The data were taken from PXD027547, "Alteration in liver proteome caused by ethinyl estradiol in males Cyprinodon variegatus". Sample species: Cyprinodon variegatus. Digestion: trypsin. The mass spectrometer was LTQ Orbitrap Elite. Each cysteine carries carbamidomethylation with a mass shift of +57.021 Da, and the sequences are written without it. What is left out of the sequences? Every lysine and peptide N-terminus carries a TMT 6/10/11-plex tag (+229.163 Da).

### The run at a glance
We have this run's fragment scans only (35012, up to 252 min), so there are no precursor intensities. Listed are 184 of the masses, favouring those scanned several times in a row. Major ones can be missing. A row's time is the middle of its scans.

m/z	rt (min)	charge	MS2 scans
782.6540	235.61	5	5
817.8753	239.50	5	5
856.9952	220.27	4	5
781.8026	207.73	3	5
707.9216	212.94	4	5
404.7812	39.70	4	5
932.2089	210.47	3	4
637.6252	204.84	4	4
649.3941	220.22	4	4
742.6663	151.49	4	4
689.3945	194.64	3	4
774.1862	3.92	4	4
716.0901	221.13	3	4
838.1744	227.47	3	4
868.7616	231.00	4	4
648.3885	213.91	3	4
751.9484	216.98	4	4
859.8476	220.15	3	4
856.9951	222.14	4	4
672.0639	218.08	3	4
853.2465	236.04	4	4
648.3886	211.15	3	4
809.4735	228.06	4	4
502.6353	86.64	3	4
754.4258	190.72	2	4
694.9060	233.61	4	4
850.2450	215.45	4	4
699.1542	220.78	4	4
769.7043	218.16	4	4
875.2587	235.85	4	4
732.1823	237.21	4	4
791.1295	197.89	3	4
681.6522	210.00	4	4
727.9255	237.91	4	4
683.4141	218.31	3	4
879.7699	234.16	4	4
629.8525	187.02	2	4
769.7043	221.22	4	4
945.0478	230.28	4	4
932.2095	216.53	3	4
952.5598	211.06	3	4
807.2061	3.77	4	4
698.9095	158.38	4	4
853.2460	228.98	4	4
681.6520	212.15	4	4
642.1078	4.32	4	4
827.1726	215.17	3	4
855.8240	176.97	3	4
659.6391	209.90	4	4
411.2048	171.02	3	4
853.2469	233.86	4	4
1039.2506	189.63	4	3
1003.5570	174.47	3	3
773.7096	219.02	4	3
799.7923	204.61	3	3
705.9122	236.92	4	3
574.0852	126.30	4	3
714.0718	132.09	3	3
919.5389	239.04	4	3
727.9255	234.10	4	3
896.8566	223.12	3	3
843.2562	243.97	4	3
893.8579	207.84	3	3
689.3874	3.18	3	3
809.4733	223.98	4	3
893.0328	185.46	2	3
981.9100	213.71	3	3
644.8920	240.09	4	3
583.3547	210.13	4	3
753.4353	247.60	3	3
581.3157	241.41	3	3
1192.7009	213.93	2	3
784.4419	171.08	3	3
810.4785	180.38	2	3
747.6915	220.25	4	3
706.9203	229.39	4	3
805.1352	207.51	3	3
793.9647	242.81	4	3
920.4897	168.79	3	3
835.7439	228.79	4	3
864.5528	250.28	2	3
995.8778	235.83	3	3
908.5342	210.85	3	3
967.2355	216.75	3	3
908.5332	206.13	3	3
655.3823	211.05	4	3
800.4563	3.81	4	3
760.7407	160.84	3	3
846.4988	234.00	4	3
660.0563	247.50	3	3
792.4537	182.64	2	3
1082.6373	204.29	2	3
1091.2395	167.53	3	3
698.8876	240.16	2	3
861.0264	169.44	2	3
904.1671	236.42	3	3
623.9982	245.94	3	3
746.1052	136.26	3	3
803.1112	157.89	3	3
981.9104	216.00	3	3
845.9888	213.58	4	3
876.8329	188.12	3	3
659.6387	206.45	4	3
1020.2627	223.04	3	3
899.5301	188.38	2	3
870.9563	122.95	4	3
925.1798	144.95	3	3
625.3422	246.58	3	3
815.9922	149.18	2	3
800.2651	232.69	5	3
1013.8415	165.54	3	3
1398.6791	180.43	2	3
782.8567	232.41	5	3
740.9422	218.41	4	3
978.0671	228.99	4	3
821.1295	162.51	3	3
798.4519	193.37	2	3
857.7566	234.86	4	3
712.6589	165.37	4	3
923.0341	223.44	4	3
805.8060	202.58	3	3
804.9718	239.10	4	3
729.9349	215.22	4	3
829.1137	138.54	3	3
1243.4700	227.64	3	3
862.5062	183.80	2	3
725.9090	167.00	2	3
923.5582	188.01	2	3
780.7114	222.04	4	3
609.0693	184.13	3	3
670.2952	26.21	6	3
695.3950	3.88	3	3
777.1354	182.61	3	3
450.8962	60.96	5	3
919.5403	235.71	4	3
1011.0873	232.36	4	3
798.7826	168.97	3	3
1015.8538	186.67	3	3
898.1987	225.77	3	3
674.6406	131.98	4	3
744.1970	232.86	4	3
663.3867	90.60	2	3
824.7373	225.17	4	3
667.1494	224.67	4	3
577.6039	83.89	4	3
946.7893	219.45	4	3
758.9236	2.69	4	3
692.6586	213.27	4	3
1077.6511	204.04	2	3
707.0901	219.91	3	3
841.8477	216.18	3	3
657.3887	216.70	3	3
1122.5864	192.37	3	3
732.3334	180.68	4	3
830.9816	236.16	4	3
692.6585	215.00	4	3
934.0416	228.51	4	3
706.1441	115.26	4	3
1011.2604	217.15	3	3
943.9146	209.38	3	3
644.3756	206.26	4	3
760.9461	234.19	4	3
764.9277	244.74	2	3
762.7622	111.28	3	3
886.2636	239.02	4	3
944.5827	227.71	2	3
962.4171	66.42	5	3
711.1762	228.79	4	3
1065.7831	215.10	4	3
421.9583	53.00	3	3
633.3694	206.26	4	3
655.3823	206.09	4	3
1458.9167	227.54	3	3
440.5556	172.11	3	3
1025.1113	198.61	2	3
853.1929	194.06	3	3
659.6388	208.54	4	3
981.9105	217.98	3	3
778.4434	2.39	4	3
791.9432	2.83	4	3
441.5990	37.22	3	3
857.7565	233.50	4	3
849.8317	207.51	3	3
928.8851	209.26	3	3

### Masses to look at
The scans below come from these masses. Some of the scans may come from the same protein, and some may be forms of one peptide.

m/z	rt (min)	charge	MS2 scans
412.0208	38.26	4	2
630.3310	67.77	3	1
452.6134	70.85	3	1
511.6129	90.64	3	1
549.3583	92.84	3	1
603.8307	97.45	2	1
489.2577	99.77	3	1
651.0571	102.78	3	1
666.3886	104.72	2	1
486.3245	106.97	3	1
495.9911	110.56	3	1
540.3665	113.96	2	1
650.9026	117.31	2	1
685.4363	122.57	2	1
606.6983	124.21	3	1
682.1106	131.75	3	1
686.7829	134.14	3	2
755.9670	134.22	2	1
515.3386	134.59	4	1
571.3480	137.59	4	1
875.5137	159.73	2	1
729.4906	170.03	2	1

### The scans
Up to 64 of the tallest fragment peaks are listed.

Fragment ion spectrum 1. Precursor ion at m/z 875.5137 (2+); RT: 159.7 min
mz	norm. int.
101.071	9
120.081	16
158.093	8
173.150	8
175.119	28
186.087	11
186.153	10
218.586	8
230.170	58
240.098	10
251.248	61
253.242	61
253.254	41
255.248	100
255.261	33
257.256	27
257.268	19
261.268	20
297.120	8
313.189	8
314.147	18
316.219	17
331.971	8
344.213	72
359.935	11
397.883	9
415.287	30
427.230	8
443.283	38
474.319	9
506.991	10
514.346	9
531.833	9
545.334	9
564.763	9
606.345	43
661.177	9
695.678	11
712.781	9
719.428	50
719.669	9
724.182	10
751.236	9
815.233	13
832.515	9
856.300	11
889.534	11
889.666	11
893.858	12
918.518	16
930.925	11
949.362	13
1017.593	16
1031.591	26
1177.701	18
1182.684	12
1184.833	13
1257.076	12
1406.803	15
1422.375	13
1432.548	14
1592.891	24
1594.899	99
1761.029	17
Ions assigned: y1 = 175.119, y8 = 918.518, y9 = 1031.591, y12 = 1406.803, b1 = 344.213, b2 = 443.283, b3 = 606.345, b4 = 719.428, b5 = 832.515, b6 = 889.534, b7 = 1017.593, y1-NH3 = 158.093, a1 = 316.219, a2 = 415.287, internal QLA = 313.189, internal GQQ = 314.147, internal LGQQ = 427.230, immonium Q = 101.071, immonium F = 120.081, whole tag = 230.170
Sequences that fit:
  NVYILGQQLAVFR (0.99)
Protein: cholesterol 7-desaturase (A0A3Q2ECS1)

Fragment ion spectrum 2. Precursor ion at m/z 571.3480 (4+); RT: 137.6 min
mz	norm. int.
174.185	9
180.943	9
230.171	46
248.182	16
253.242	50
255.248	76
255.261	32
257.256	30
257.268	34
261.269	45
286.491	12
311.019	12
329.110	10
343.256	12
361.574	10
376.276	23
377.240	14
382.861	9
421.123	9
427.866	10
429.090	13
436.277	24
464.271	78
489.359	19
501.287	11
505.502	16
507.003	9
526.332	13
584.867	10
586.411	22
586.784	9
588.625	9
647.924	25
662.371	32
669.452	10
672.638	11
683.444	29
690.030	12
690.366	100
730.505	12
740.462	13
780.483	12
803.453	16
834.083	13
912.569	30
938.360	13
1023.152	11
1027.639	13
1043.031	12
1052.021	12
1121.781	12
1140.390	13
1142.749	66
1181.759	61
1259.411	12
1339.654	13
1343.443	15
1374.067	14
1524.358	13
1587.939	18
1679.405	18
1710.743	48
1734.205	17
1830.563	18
Ions assigned: y1 = 376.276, y2 = 489.359, y3 = 586.411, y6 = 912.569, y8 = 1181.759, y9 2+ = 647.924, y10 2+ = 683.444, y11 2+ = 740.462, b1 = 377.240, b2 = 464.271, b4 = 690.366, b5 = 803.453, y4-H2O = 669.452, y7-NH3 2+ = 526.332, a2 = 436.277, a4 = 662.371, whole tag = 230.171
Sequences that fit:
  FSPELNALIRPQTPLK (0.99)
Protein: All-trans-retinol 13,14-reductase (A0A3Q2CY84)

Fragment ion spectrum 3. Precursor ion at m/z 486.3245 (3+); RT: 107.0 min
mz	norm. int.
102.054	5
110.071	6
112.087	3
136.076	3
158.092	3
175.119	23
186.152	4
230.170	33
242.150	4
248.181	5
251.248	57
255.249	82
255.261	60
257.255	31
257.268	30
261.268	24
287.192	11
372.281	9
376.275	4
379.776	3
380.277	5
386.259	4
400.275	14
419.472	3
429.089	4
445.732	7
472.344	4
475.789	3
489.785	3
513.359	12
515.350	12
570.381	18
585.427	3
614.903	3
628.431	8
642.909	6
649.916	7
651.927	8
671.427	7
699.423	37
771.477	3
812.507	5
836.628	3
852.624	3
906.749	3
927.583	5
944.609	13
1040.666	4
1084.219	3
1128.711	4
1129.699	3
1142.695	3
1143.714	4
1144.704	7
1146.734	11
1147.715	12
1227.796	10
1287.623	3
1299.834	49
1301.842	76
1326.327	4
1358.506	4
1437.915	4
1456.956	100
Ions assigned: y1 = 175.119, y4 2+ = 379.776, y6 = 944.609, b1 = 287.192, b2 = 400.275, b3 = 513.359, b4 = 570.381, b5 = 699.423, b6 = 812.507, y1-NH3 = 158.092, y2-NH3 = 515.350, y3-NH3 = 628.431, y6-NH3 = 927.583, y7-NH3 = 1040.666, a2 = 372.281, a5 = 671.427, prec = 1456.956, immonium E = 102.054, immonium R-NH3 = 112.087, whole tag = 230.170
Sequences that fit:
  GIIGEIIKR (0.99)
Protein: Nucleoside diphosphate kinase (A0A3Q2DDV6)

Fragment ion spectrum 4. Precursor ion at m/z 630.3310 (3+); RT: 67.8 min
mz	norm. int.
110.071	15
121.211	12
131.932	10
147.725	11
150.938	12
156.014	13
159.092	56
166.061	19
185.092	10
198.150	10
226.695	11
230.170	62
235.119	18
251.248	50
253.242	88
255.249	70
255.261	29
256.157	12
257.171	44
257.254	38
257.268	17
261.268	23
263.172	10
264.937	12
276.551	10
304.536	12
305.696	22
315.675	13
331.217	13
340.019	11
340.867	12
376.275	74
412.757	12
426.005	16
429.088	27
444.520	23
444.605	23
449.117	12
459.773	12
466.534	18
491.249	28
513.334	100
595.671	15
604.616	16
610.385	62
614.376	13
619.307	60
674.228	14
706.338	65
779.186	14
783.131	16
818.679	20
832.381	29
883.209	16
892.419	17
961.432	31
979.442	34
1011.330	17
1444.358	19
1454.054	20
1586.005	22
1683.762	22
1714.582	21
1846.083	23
Ions assigned: y1 = 376.275, y2 = 513.334, y2 2+ = 257.171, y3 = 610.385, y3 2+ = 305.696, b1 = 331.217, b2 = 491.249, b3 = 619.307, b4 = 706.338, b5 = 892.419, b6 = 979.442, b6-H2O = 961.432, immonium H = 110.071, immonium W = 159.092, whole tag = 230.170
Sequences that fit:
  TCQSWSAQTPHK (0.99)
Protein: Plasminogen (A0A3Q2D697)

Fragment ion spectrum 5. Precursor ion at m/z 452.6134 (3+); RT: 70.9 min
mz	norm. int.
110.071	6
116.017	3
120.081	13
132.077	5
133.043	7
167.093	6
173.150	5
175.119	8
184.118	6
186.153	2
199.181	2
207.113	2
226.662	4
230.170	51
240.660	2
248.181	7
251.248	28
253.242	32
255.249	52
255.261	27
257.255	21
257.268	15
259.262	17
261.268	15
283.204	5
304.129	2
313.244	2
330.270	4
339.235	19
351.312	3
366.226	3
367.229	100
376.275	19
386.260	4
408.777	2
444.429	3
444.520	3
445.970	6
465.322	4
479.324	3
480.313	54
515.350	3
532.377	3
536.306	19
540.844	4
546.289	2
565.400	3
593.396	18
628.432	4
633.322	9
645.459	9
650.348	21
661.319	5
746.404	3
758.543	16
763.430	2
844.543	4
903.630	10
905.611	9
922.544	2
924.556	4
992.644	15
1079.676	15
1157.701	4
Ions assigned: y1 = 376.275, y2 = 536.306, y3 = 650.348, y4 = 763.430, b1 = 367.229, b1 2+ = 184.118, b2 = 480.313, b2 2+ = 240.660, b3 = 593.396, y3-NH3 = 633.322, y4-NH3 = 746.404, a1 = 339.235, a3 = 565.400, immonium H = 110.071, immonium C(cam) = 133.043, whole tag = 230.170
Sequences that fit:
  HILLNCK (0.80)
Protein: ATP synthase subunit gamma (A0A3Q2DDK9), if the peptide is right

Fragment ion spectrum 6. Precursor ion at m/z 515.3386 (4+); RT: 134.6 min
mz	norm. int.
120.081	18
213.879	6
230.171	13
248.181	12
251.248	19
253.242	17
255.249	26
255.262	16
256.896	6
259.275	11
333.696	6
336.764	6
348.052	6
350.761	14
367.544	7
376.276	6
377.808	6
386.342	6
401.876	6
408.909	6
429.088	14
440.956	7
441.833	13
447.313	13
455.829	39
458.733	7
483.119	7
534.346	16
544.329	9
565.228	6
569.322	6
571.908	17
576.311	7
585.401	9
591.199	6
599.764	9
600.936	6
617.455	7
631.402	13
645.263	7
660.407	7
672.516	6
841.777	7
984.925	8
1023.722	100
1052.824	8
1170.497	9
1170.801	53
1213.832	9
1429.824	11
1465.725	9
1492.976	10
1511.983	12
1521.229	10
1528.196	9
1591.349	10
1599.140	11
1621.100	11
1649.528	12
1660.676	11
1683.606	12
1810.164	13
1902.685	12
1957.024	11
Ions assigned: y1 = 376.276, y2 = 447.313, y3 = 534.346, y4 = 631.402, b2 2+ = 350.761, b4 2+ = 455.829, b5 = 1023.722, b6 = 1170.801, a2 = 672.516, immonium F = 120.081, whole tag = 230.171
Sequences that fit:
  KIPLLFVASPSAK (0.99)
Protein: All-trans-retinol 13,14-reductase (A0A3Q2CY84)

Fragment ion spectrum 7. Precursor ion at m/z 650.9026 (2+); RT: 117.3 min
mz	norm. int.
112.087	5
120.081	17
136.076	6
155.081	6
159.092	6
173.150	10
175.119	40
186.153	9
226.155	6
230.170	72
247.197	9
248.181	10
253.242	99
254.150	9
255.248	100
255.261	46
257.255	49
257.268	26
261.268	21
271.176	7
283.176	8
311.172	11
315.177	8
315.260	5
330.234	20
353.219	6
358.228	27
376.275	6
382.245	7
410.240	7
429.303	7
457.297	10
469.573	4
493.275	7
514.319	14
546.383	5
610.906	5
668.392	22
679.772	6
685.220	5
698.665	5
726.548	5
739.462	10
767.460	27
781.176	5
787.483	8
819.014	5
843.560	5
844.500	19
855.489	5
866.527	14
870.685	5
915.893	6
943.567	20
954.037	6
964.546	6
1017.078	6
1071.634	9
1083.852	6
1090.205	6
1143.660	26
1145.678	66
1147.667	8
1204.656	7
Ions assigned: y1 = 175.119, y7 = 787.483, y8 = 844.500, y9 = 943.567, b1 = 358.228, b2 = 457.297, b3 = 514.319, b5 = 668.392, b6 = 767.460, b7 = 866.527, y2-NH3 = 271.176, a1 = 330.234, a2 = 429.303, a6 = 739.462, internal VGP = 254.150, internal VGPG = 311.172, internal PGVV = 353.219, immonium R-NH3 = 112.087, immonium F = 120.081, whole tag = 230.170
Sequences that fit:
  QVGPGVVFLR (0.99)
Protein: cholesterol 7-desaturase (A0A3Q2ECS1)

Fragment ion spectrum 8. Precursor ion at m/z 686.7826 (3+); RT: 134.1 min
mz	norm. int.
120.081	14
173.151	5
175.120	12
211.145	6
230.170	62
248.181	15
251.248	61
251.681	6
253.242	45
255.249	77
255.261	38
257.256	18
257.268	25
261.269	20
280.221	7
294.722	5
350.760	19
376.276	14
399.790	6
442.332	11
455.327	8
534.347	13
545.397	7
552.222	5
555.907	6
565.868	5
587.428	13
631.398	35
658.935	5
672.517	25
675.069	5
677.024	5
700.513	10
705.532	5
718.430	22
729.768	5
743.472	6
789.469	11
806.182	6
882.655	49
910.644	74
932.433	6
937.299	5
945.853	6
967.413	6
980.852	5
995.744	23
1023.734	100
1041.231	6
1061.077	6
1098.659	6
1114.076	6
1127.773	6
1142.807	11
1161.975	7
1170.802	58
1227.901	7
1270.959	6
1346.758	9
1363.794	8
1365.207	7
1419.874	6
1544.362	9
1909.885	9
Same neutral mass as scan 6, at another charge and at about the same time. Shared peaks include that scan's b2 2+, b5, b6, y1, y3 and y4.
Ions assigned: y1 = 376.276, y3 = 534.347, y4 = 631.398, y5 = 718.430, y6 = 789.469, b1 = 587.428, b2 = 700.513, b2 2+ = 350.760, b4 = 910.644, b5 = 1023.734, b6 = 1170.802, a2 = 672.517, a4 = 882.655, a5 = 995.744, a6 = 1142.807, immonium F = 120.081, whole tag = 230.170
Sequences that fit:
  KIPLLFVASPSAK (0.99)
Protein: All-trans-retinol 13,14-reductase (A0A3Q2CY84)

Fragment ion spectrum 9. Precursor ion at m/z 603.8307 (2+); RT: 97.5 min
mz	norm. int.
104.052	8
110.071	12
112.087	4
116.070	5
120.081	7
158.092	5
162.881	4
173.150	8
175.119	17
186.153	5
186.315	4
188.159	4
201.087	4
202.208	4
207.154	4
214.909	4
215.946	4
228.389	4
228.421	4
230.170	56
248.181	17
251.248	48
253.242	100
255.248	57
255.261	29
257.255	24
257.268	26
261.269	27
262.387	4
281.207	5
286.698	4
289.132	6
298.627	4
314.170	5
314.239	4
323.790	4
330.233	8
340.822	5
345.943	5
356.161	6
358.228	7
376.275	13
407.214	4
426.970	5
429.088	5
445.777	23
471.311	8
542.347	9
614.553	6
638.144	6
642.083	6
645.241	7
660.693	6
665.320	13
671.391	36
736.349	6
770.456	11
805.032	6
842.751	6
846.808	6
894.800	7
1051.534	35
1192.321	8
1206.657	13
Ions assigned: y1 = 175.119, y5 = 665.320, y6 = 736.349, b1 = 358.228, b2 = 471.311, b3 = 542.347, b4 = 671.391, b5 = 770.456, y1-NH3 = 158.092, y2-NH3 = 289.132, a1 = 330.233, prec = 1206.657, immonium M = 104.052, immonium R-NH3 = 112.087, whole tag = 230.170
Sequences that fit:
  QIAEVMMR (0.98)
Protein: Aspartate aminotransferase (A0A3Q2CY87)

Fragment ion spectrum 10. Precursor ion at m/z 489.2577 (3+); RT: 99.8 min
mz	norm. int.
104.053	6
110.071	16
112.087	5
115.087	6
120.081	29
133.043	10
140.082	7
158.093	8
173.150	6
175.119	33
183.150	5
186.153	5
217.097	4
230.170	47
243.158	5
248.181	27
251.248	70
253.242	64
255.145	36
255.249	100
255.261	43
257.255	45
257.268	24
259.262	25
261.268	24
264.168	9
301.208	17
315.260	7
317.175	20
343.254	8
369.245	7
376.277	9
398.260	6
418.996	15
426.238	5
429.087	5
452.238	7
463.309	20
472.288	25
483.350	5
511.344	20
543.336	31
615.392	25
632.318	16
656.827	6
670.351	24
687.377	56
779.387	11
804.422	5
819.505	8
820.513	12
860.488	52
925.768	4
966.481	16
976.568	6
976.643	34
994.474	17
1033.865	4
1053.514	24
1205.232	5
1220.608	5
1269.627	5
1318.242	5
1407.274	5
Ions assigned: y1 = 175.119, y4 = 472.288, y5 = 632.318, y6 = 779.387, b3 = 687.377, b5 = 994.474, y1-NH3 = 158.093, y2-NH3 = 255.145, b3-NH3 = 670.351, a5 = 966.481, immonium R-NH3 = 112.087, immonium F = 120.081, immonium C(cam) = 133.043, whole tag = 230.170
Sequences that fit:
  RWDFCSIPR (0.98)
Protein: Plasminogen (A0A3Q2D697)

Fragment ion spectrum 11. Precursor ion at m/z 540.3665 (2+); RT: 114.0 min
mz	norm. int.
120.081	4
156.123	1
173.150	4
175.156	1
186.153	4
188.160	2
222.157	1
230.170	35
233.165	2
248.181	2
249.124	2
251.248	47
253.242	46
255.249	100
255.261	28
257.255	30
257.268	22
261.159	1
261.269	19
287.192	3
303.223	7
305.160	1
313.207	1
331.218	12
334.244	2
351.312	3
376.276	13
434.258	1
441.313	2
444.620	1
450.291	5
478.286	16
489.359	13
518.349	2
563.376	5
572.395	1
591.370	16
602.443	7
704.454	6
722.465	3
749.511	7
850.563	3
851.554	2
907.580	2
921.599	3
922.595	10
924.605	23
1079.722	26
Ions assigned: no assignments
Sequences that fit: none found

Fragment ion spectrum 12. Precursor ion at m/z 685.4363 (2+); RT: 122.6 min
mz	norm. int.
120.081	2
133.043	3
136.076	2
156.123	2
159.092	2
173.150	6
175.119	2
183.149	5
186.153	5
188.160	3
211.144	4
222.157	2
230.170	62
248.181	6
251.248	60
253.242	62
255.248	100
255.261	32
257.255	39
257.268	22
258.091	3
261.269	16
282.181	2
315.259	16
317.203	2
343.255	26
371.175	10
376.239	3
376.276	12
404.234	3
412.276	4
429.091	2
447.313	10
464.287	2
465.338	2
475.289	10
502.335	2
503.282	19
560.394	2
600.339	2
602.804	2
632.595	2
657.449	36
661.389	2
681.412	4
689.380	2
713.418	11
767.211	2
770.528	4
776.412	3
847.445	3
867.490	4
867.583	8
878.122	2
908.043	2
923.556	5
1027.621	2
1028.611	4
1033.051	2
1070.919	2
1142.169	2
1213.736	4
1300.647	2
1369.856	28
Ions assigned: y1 = 376.276, y2 = 447.313, y3 = 560.394, y4 = 657.449, y5 = 770.528, y6 = 867.583, y7 = 1027.621, b1 = 343.255, b2 = 503.282, b3 = 600.339, b4 = 713.418, b6 = 923.556, a1 = 315.259, a2 = 475.289, prec = 1369.856, internal PLA = 282.181, internal CPL = 371.175, immonium C(cam) = 133.043, whole tag = 230.170
Sequences that fit:
  LCPLPLAK (0.99)
Protein: All-trans-retinol 13,14-reductase (A0A3Q2CY84)

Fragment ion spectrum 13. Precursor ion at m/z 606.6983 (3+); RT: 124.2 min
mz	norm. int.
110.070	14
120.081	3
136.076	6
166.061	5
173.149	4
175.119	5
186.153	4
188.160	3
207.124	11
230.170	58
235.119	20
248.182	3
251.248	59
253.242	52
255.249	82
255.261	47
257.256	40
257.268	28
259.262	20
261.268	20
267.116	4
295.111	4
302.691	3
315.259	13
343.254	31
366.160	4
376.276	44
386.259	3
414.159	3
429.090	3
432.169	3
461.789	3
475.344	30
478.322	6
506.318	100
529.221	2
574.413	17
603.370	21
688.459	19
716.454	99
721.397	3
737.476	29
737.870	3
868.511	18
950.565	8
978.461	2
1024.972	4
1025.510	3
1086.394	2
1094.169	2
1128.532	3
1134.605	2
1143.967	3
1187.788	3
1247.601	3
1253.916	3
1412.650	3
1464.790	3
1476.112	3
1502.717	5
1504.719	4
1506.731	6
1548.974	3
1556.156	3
Ions assigned: y1 = 376.276, y2 = 475.344, y3 = 574.413, y4 = 737.476, y5 = 868.511, b1 = 343.254, b2 = 506.318, b3 = 603.370, b4 = 716.454, b6 = 950.565, a1 = 315.259, a2 = 478.322, a4 = 688.459, internal PH-CO = 207.124, internal PH = 235.119, internal MY-CO = 267.116, internal MY = 295.111, internal PHM = 366.160, internal HMY = 432.169, internal PHMY = 529.221, immonium H = 110.070, immonium Y = 136.076, whole tag = 230.170
Sequences that fit:
  IYPLPHMYVVK (0.99)
Protein: Succinate dehydrogenase [ubiquinone] iron-sulfur subunit, mitochondrial (A0A3Q2DIZ9)

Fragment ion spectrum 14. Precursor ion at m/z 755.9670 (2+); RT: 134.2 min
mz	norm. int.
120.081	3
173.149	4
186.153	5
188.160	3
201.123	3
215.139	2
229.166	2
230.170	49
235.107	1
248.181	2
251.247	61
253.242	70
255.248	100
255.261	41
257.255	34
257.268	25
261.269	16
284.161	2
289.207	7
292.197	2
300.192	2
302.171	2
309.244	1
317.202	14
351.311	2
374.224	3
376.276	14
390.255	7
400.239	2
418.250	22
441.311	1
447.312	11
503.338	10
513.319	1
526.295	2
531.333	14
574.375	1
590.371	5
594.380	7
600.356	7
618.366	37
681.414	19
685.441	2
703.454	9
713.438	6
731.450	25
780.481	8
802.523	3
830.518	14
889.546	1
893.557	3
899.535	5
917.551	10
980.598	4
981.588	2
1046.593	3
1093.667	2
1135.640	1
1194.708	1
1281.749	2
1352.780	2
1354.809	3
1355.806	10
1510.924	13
Ions assigned: y1 = 376.276, y2 = 447.312, y3 = 594.380, y4 = 681.414, y5 = 780.481, y7 = 980.598, b1 = 317.202, b2 = 418.250, b3 = 531.333, b4 = 618.366, b5 = 731.450, b6 = 830.518, b7 = 917.551, b2-H2O = 400.239, b3-H2O = 513.319, b4-H2O = 600.356, b5-H2O = 713.438, b7-H2O = 899.535, a1 = 289.207, a2 = 390.255, a3 = 503.338, a4 = 590.371, a5 = 703.454, a6 = 802.523, prec = 1510.924, internal TLS-H2O = 284.161, internal SLV = 300.192, internal TLS = 302.171, immonium F = 120.081, whole tag = 230.170
Sequences that fit:
  STLSLVSFAK (0.99)
Protein: All-trans-retinol 13,14-reductase (A0A3Q2CY84)

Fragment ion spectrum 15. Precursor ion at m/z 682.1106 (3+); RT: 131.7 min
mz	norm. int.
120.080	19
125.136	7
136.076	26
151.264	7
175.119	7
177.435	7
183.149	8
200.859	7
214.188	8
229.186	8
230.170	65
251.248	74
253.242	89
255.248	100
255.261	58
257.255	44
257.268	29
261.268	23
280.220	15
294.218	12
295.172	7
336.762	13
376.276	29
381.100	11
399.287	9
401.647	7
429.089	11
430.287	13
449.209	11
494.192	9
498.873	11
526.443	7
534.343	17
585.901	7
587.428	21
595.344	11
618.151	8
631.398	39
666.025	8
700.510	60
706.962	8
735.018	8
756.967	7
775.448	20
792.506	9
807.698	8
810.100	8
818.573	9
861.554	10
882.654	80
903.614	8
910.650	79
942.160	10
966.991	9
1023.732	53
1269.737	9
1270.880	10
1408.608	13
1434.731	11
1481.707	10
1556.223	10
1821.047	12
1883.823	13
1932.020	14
Ions assigned: y1 = 376.276, y3 = 534.343, y4 = 631.398, y6 = 775.448, b1 = 587.428, b1 2+ = 294.218, b2 = 700.510, b3 2+ = 399.287, b4 = 910.650, b5 = 1023.732, b6 2+ = 585.901, y2-NH3 = 430.287, a4 = 882.654, immonium F = 120.080, whole tag = 230.170
Sequences that fit:
  KIPLLFVGSPSAK (0.99)
Protein: a variant or close relative of All-trans-retinol 13,14-reductase (A0A3Q2CY84)

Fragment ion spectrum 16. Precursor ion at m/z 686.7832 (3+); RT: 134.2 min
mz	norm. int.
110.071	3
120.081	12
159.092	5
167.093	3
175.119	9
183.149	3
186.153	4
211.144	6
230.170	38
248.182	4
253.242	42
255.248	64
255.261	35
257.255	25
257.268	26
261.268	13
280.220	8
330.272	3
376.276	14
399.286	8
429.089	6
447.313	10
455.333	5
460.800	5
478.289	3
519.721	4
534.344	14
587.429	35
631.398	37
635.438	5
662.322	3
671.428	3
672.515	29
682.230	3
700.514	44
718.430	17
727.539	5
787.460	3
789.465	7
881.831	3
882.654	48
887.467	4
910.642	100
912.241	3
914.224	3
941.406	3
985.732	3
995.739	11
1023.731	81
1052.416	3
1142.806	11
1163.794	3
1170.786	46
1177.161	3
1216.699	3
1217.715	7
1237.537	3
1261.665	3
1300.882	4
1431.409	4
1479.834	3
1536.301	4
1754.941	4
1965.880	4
The same precursor as scan 8 and at about the same time. Shared peaks include scan 8's b2, b4, b5, y1, y3, y4, y5 and y6.
Ions assigned: y1 = 376.276, y2 = 447.313, y3 = 534.344, y4 = 631.398, y5 = 718.430, y6 = 789.465, b1 = 587.429, b2 = 700.514, b3 2+ = 399.286, b4 = 910.642, b5 = 1023.731, b7 2+ = 635.438, a2 = 672.515, a4 = 882.654, a5 = 995.739, internal IP-CO = 183.149, internal IP = 211.144, immonium F = 120.081, whole tag = 230.170
Sequences that fit:
  KIPLLFVASPSAK (0.99)
Protein: All-trans-retinol 13,14-reductase (A0A3Q2CY84)

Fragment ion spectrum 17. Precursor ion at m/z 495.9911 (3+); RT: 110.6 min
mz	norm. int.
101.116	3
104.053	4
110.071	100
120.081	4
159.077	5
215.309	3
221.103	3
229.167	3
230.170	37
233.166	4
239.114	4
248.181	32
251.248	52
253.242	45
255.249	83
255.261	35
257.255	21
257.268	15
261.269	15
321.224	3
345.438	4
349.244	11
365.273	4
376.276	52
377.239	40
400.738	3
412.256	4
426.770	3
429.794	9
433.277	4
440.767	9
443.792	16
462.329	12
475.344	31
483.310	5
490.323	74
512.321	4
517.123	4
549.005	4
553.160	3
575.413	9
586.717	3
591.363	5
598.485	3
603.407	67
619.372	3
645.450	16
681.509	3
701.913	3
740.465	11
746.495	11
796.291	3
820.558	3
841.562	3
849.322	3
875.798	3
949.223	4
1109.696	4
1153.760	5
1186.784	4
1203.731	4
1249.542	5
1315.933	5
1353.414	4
Ions assigned: y1 = 376.276, y2 = 475.344, y4 = 645.450, y5 = 746.495, b1 = 377.239, b2 = 490.323, b3 = 603.407, b4 = 740.465, y6-H2O 2+ = 433.277, b5-H2O 2+ = 412.256, b6-H2O 2+ = 440.767, a1 = 349.244, a2 = 462.329, a3 = 575.413, internal TG = 159.077, internal HT-H2O = 221.103, internal HT = 239.114, immonium H = 110.071, immonium F = 120.081, whole tag = 230.170
Sequences that fit:
  FLIHTGLVK (0.99)
Protein: All-trans-retinol 13,14-reductase (A0A3Q2CY84)

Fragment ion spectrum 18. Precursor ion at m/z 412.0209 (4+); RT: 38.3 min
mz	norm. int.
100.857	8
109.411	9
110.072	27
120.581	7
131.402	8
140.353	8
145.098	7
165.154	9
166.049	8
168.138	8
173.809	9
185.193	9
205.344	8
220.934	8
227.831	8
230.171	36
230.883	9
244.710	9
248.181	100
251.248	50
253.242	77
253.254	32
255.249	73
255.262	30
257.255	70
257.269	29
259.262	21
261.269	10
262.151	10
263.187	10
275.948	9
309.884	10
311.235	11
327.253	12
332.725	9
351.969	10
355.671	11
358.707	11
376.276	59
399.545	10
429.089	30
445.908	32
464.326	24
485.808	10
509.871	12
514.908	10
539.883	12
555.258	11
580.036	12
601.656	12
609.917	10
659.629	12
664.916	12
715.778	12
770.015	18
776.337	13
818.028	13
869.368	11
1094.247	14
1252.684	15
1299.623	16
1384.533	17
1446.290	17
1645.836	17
Ions assigned: no assignments
Sequences that fit: none found

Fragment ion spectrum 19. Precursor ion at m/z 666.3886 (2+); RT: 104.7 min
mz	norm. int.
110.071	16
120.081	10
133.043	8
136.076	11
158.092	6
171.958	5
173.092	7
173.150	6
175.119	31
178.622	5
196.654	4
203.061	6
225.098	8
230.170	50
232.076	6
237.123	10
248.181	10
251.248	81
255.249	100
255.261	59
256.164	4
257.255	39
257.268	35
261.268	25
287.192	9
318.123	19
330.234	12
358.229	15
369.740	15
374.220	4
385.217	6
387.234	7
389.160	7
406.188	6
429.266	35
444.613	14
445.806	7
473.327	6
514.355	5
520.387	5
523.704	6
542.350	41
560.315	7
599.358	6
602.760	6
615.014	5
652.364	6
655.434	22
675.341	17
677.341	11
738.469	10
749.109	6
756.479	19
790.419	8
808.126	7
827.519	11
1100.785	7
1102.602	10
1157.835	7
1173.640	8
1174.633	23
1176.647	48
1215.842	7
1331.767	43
Ions assigned: y1 = 175.119, y3 = 406.188, y6 = 677.341, y7 = 790.419, b1 = 287.192, b2 = 358.229, b3 = 429.266, b4 = 542.350, b5 = 655.434, b6 = 756.479, b7 = 827.519, y1-NH3 = 158.092, y2-NH3 = 318.123, y3-NH3 = 389.160, b6-H2O = 738.469, a2 = 330.234, a4 = 514.355, prec = 1331.767, internal AAL = 256.164, immonium C(cam) = 133.043, whole tag = 230.170
Sequences that fit:
  GAALITAVACR (0.99)
Protein: Hexokinase-2 (A0A3Q2DMI9)

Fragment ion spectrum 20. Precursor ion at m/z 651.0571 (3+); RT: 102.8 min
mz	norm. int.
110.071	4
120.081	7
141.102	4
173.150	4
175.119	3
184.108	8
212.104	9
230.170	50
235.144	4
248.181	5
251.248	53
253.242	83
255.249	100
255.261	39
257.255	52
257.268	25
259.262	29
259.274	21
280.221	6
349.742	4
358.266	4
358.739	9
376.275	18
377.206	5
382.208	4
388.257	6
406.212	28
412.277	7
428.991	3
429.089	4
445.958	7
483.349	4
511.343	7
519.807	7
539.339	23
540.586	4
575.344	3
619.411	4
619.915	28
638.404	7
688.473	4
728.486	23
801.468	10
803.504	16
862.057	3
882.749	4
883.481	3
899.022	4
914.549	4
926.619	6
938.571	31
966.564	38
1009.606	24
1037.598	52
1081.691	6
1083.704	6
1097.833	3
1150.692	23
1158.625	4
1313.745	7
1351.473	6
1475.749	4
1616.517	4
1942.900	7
Ions assigned: y1 = 376.275, y2 = 539.339, y3 = 638.404, y4 = 801.468, y5 = 914.549, b2 2+ = 358.739, b3 = 803.504, b4 = 966.564, b5 = 1037.598, b6 = 1150.692, b7 = 1313.745, y1-H2O = 358.266, a2 = 688.473, a4 = 938.571, a5 = 1009.606, whole tag = 230.170
Sequences that fit:
  KESYAIYVYK (0.99)
Protein: Histone H2B (A0A3Q2CE71)

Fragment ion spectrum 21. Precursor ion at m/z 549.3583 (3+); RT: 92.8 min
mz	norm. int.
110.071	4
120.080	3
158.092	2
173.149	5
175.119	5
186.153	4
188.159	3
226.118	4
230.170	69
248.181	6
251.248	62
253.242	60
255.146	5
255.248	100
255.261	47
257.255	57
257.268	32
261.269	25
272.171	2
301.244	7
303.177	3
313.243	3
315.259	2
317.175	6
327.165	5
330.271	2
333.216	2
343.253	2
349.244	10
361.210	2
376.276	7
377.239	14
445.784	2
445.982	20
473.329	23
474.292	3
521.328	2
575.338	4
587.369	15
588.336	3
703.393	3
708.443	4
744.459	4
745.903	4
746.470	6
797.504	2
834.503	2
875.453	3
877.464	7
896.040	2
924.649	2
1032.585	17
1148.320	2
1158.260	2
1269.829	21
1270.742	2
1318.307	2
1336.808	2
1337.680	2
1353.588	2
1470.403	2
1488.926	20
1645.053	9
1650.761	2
Ions assigned: y1 = 376.276, y2 = 473.329, y7 = 1269.829, b1 = 377.239, b2 = 474.292, b4 = 703.393, b6 2+ = 587.369, a1 = 349.244, immonium F = 120.080, whole tag = 230.170
Sequences that fit:
  FPQTLKPK (0.70)
Protein: Uncharacterized protein (A0A3Q2E7B3), if the peptide is right

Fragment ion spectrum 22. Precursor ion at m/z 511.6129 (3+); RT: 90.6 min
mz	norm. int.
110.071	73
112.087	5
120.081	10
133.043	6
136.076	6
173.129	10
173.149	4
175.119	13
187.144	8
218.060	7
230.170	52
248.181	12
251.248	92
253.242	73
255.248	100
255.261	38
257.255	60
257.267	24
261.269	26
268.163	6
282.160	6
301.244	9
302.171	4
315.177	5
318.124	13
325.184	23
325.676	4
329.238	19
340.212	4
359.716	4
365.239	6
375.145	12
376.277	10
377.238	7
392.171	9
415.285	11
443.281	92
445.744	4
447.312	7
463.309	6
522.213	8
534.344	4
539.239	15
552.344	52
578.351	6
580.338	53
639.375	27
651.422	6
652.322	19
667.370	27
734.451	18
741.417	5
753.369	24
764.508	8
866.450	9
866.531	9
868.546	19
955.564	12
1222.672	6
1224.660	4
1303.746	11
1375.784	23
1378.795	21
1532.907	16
Ions assigned: y1 = 175.119, y3 = 392.171, y4 = 539.239, y5 = 652.322, y6 = 753.369, y7 = 866.450, b1 = 329.238, b2 = 443.281, b3 = 580.338, b4 = 667.370, y2-NH3 = 318.124, y3-NH3 = 375.145, y4-NH3 = 522.213, b3-NH3 2+ = 282.160, b4-H2O 2+ = 325.184, b4-NH3 2+ = 325.676, a1 = 301.244, a2 = 415.285, a3 = 552.344, a4 = 639.375, internal SLT = 302.171, immonium H = 110.071, immonium R-NH3 = 112.087, immonium F = 120.081, immonium C(cam) = 133.043, whole tag = 230.170
Sequences that fit:
  VNHSLTLFGCR (0.99)
Protein: cholesterol 7-desaturase (A0A3Q2ECS1)

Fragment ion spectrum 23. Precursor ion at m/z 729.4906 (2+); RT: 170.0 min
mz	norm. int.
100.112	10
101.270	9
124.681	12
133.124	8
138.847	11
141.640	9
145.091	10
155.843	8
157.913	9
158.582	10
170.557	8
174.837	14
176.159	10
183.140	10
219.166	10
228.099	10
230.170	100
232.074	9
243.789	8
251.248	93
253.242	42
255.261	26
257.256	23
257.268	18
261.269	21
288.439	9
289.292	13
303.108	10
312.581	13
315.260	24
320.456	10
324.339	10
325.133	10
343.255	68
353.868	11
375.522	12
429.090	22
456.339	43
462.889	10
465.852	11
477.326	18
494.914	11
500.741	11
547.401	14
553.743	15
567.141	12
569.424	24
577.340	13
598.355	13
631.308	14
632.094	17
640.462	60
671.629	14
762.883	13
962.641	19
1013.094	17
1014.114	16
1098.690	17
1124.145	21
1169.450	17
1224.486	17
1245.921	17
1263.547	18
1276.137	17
Ions assigned: y2 = 477.326, b1 = 343.255, b2 = 456.339, b3 = 569.424, b4 = 640.462, a1 = 315.260, whole tag = 230.170
Sequences that fit:
  LLLALVETK (0.95)
Protein: Annexin (A0A3Q2D694)

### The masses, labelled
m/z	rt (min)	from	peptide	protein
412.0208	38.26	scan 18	unlabelled	-
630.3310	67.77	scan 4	TCQSWSAQTPHK	Plasminogen (A0A3Q2D697)
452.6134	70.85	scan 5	HILLNCK (uncertain)	ATP synthase subunit gamma (A0A3Q2DDK9), if the peptide is right
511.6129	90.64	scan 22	VNHSLTLFGCR	cholesterol 7-desaturase (A0A3Q2ECS1)
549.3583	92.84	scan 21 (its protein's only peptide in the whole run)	FPQTLKPK (uncertain)	Uncharacterized protein (A0A3Q2E7B3), if the peptide is right (rests on one peptide)
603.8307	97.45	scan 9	QIAEVMMR	Aspartate aminotransferase (A0A3Q2CY87)
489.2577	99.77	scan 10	RWDFCSIPR	Plasminogen (A0A3Q2D697)
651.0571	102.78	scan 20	KESYAIYVYK	Histone H2B (A0A3Q2CE71)
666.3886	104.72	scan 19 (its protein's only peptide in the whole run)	GAALITAVACR	Hexokinase-2 (A0A3Q2DMI9) (rests on one peptide)
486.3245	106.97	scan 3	GIIGEIIKR	Nucleoside diphosphate kinase (A0A3Q2DDV6)
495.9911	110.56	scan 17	FLIHTGLVK	All-trans-retinol 13,14-reductase (A0A3Q2CY84)
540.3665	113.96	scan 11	unlabelled	-
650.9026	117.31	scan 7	QVGPGVVFLR	cholesterol 7-desaturase (A0A3Q2ECS1)
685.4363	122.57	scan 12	LCPLPLAK	All-trans-retinol 13,14-reductase (A0A3Q2CY84)
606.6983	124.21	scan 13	IYPLPHMYVVK	Succinate dehydrogenase [ubiquinone] iron-sulfur subunit, mitochondrial (A0A3Q2DIZ9)
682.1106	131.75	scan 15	KIPLLFVGSPSAK	a variant or close relative of All-trans-retinol 13,14-reductase (A0A3Q2CY84)
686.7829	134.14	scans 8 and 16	KIPLLFVASPSAK	All-trans-retinol 13,14-reductase (A0A3Q2CY84)
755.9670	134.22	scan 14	STLSLVSFAK	All-trans-retinol 13,14-reductase (A0A3Q2CY84)
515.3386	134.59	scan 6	KIPLLFVASPSAK	All-trans-retinol 13,14-reductase (A0A3Q2CY84)
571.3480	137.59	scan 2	FSPELNALIRPQTPLK	All-trans-retinol 13,14-reductase (A0A3Q2CY84)
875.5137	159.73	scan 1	NVYILGQQLAVFR	cholesterol 7-desaturase (A0A3Q2ECS1)
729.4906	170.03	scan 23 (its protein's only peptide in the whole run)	LLLALVETK	Annexin (A0A3Q2D694) (rests on one peptide)

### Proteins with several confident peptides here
- Scans 1, 7 and 22: 3 peptides of cholesterol 7-desaturase (A0A3Q2ECS1). These scans cover residues 124-136, 311-321 and 333-342 of its 445 residues.
- Scans 2, 6, 8, 12, 14, 15, 16 and 17: 6 peptides of All-trans-retinol 13,14-reductase (A0A3Q2CY84) or of its close relatives.
- Scans 4 and 10: 2 peptides of Plasminogen (A0A3Q2D697). These scans cover residues 253-261 and 295-306 of its 799 residues.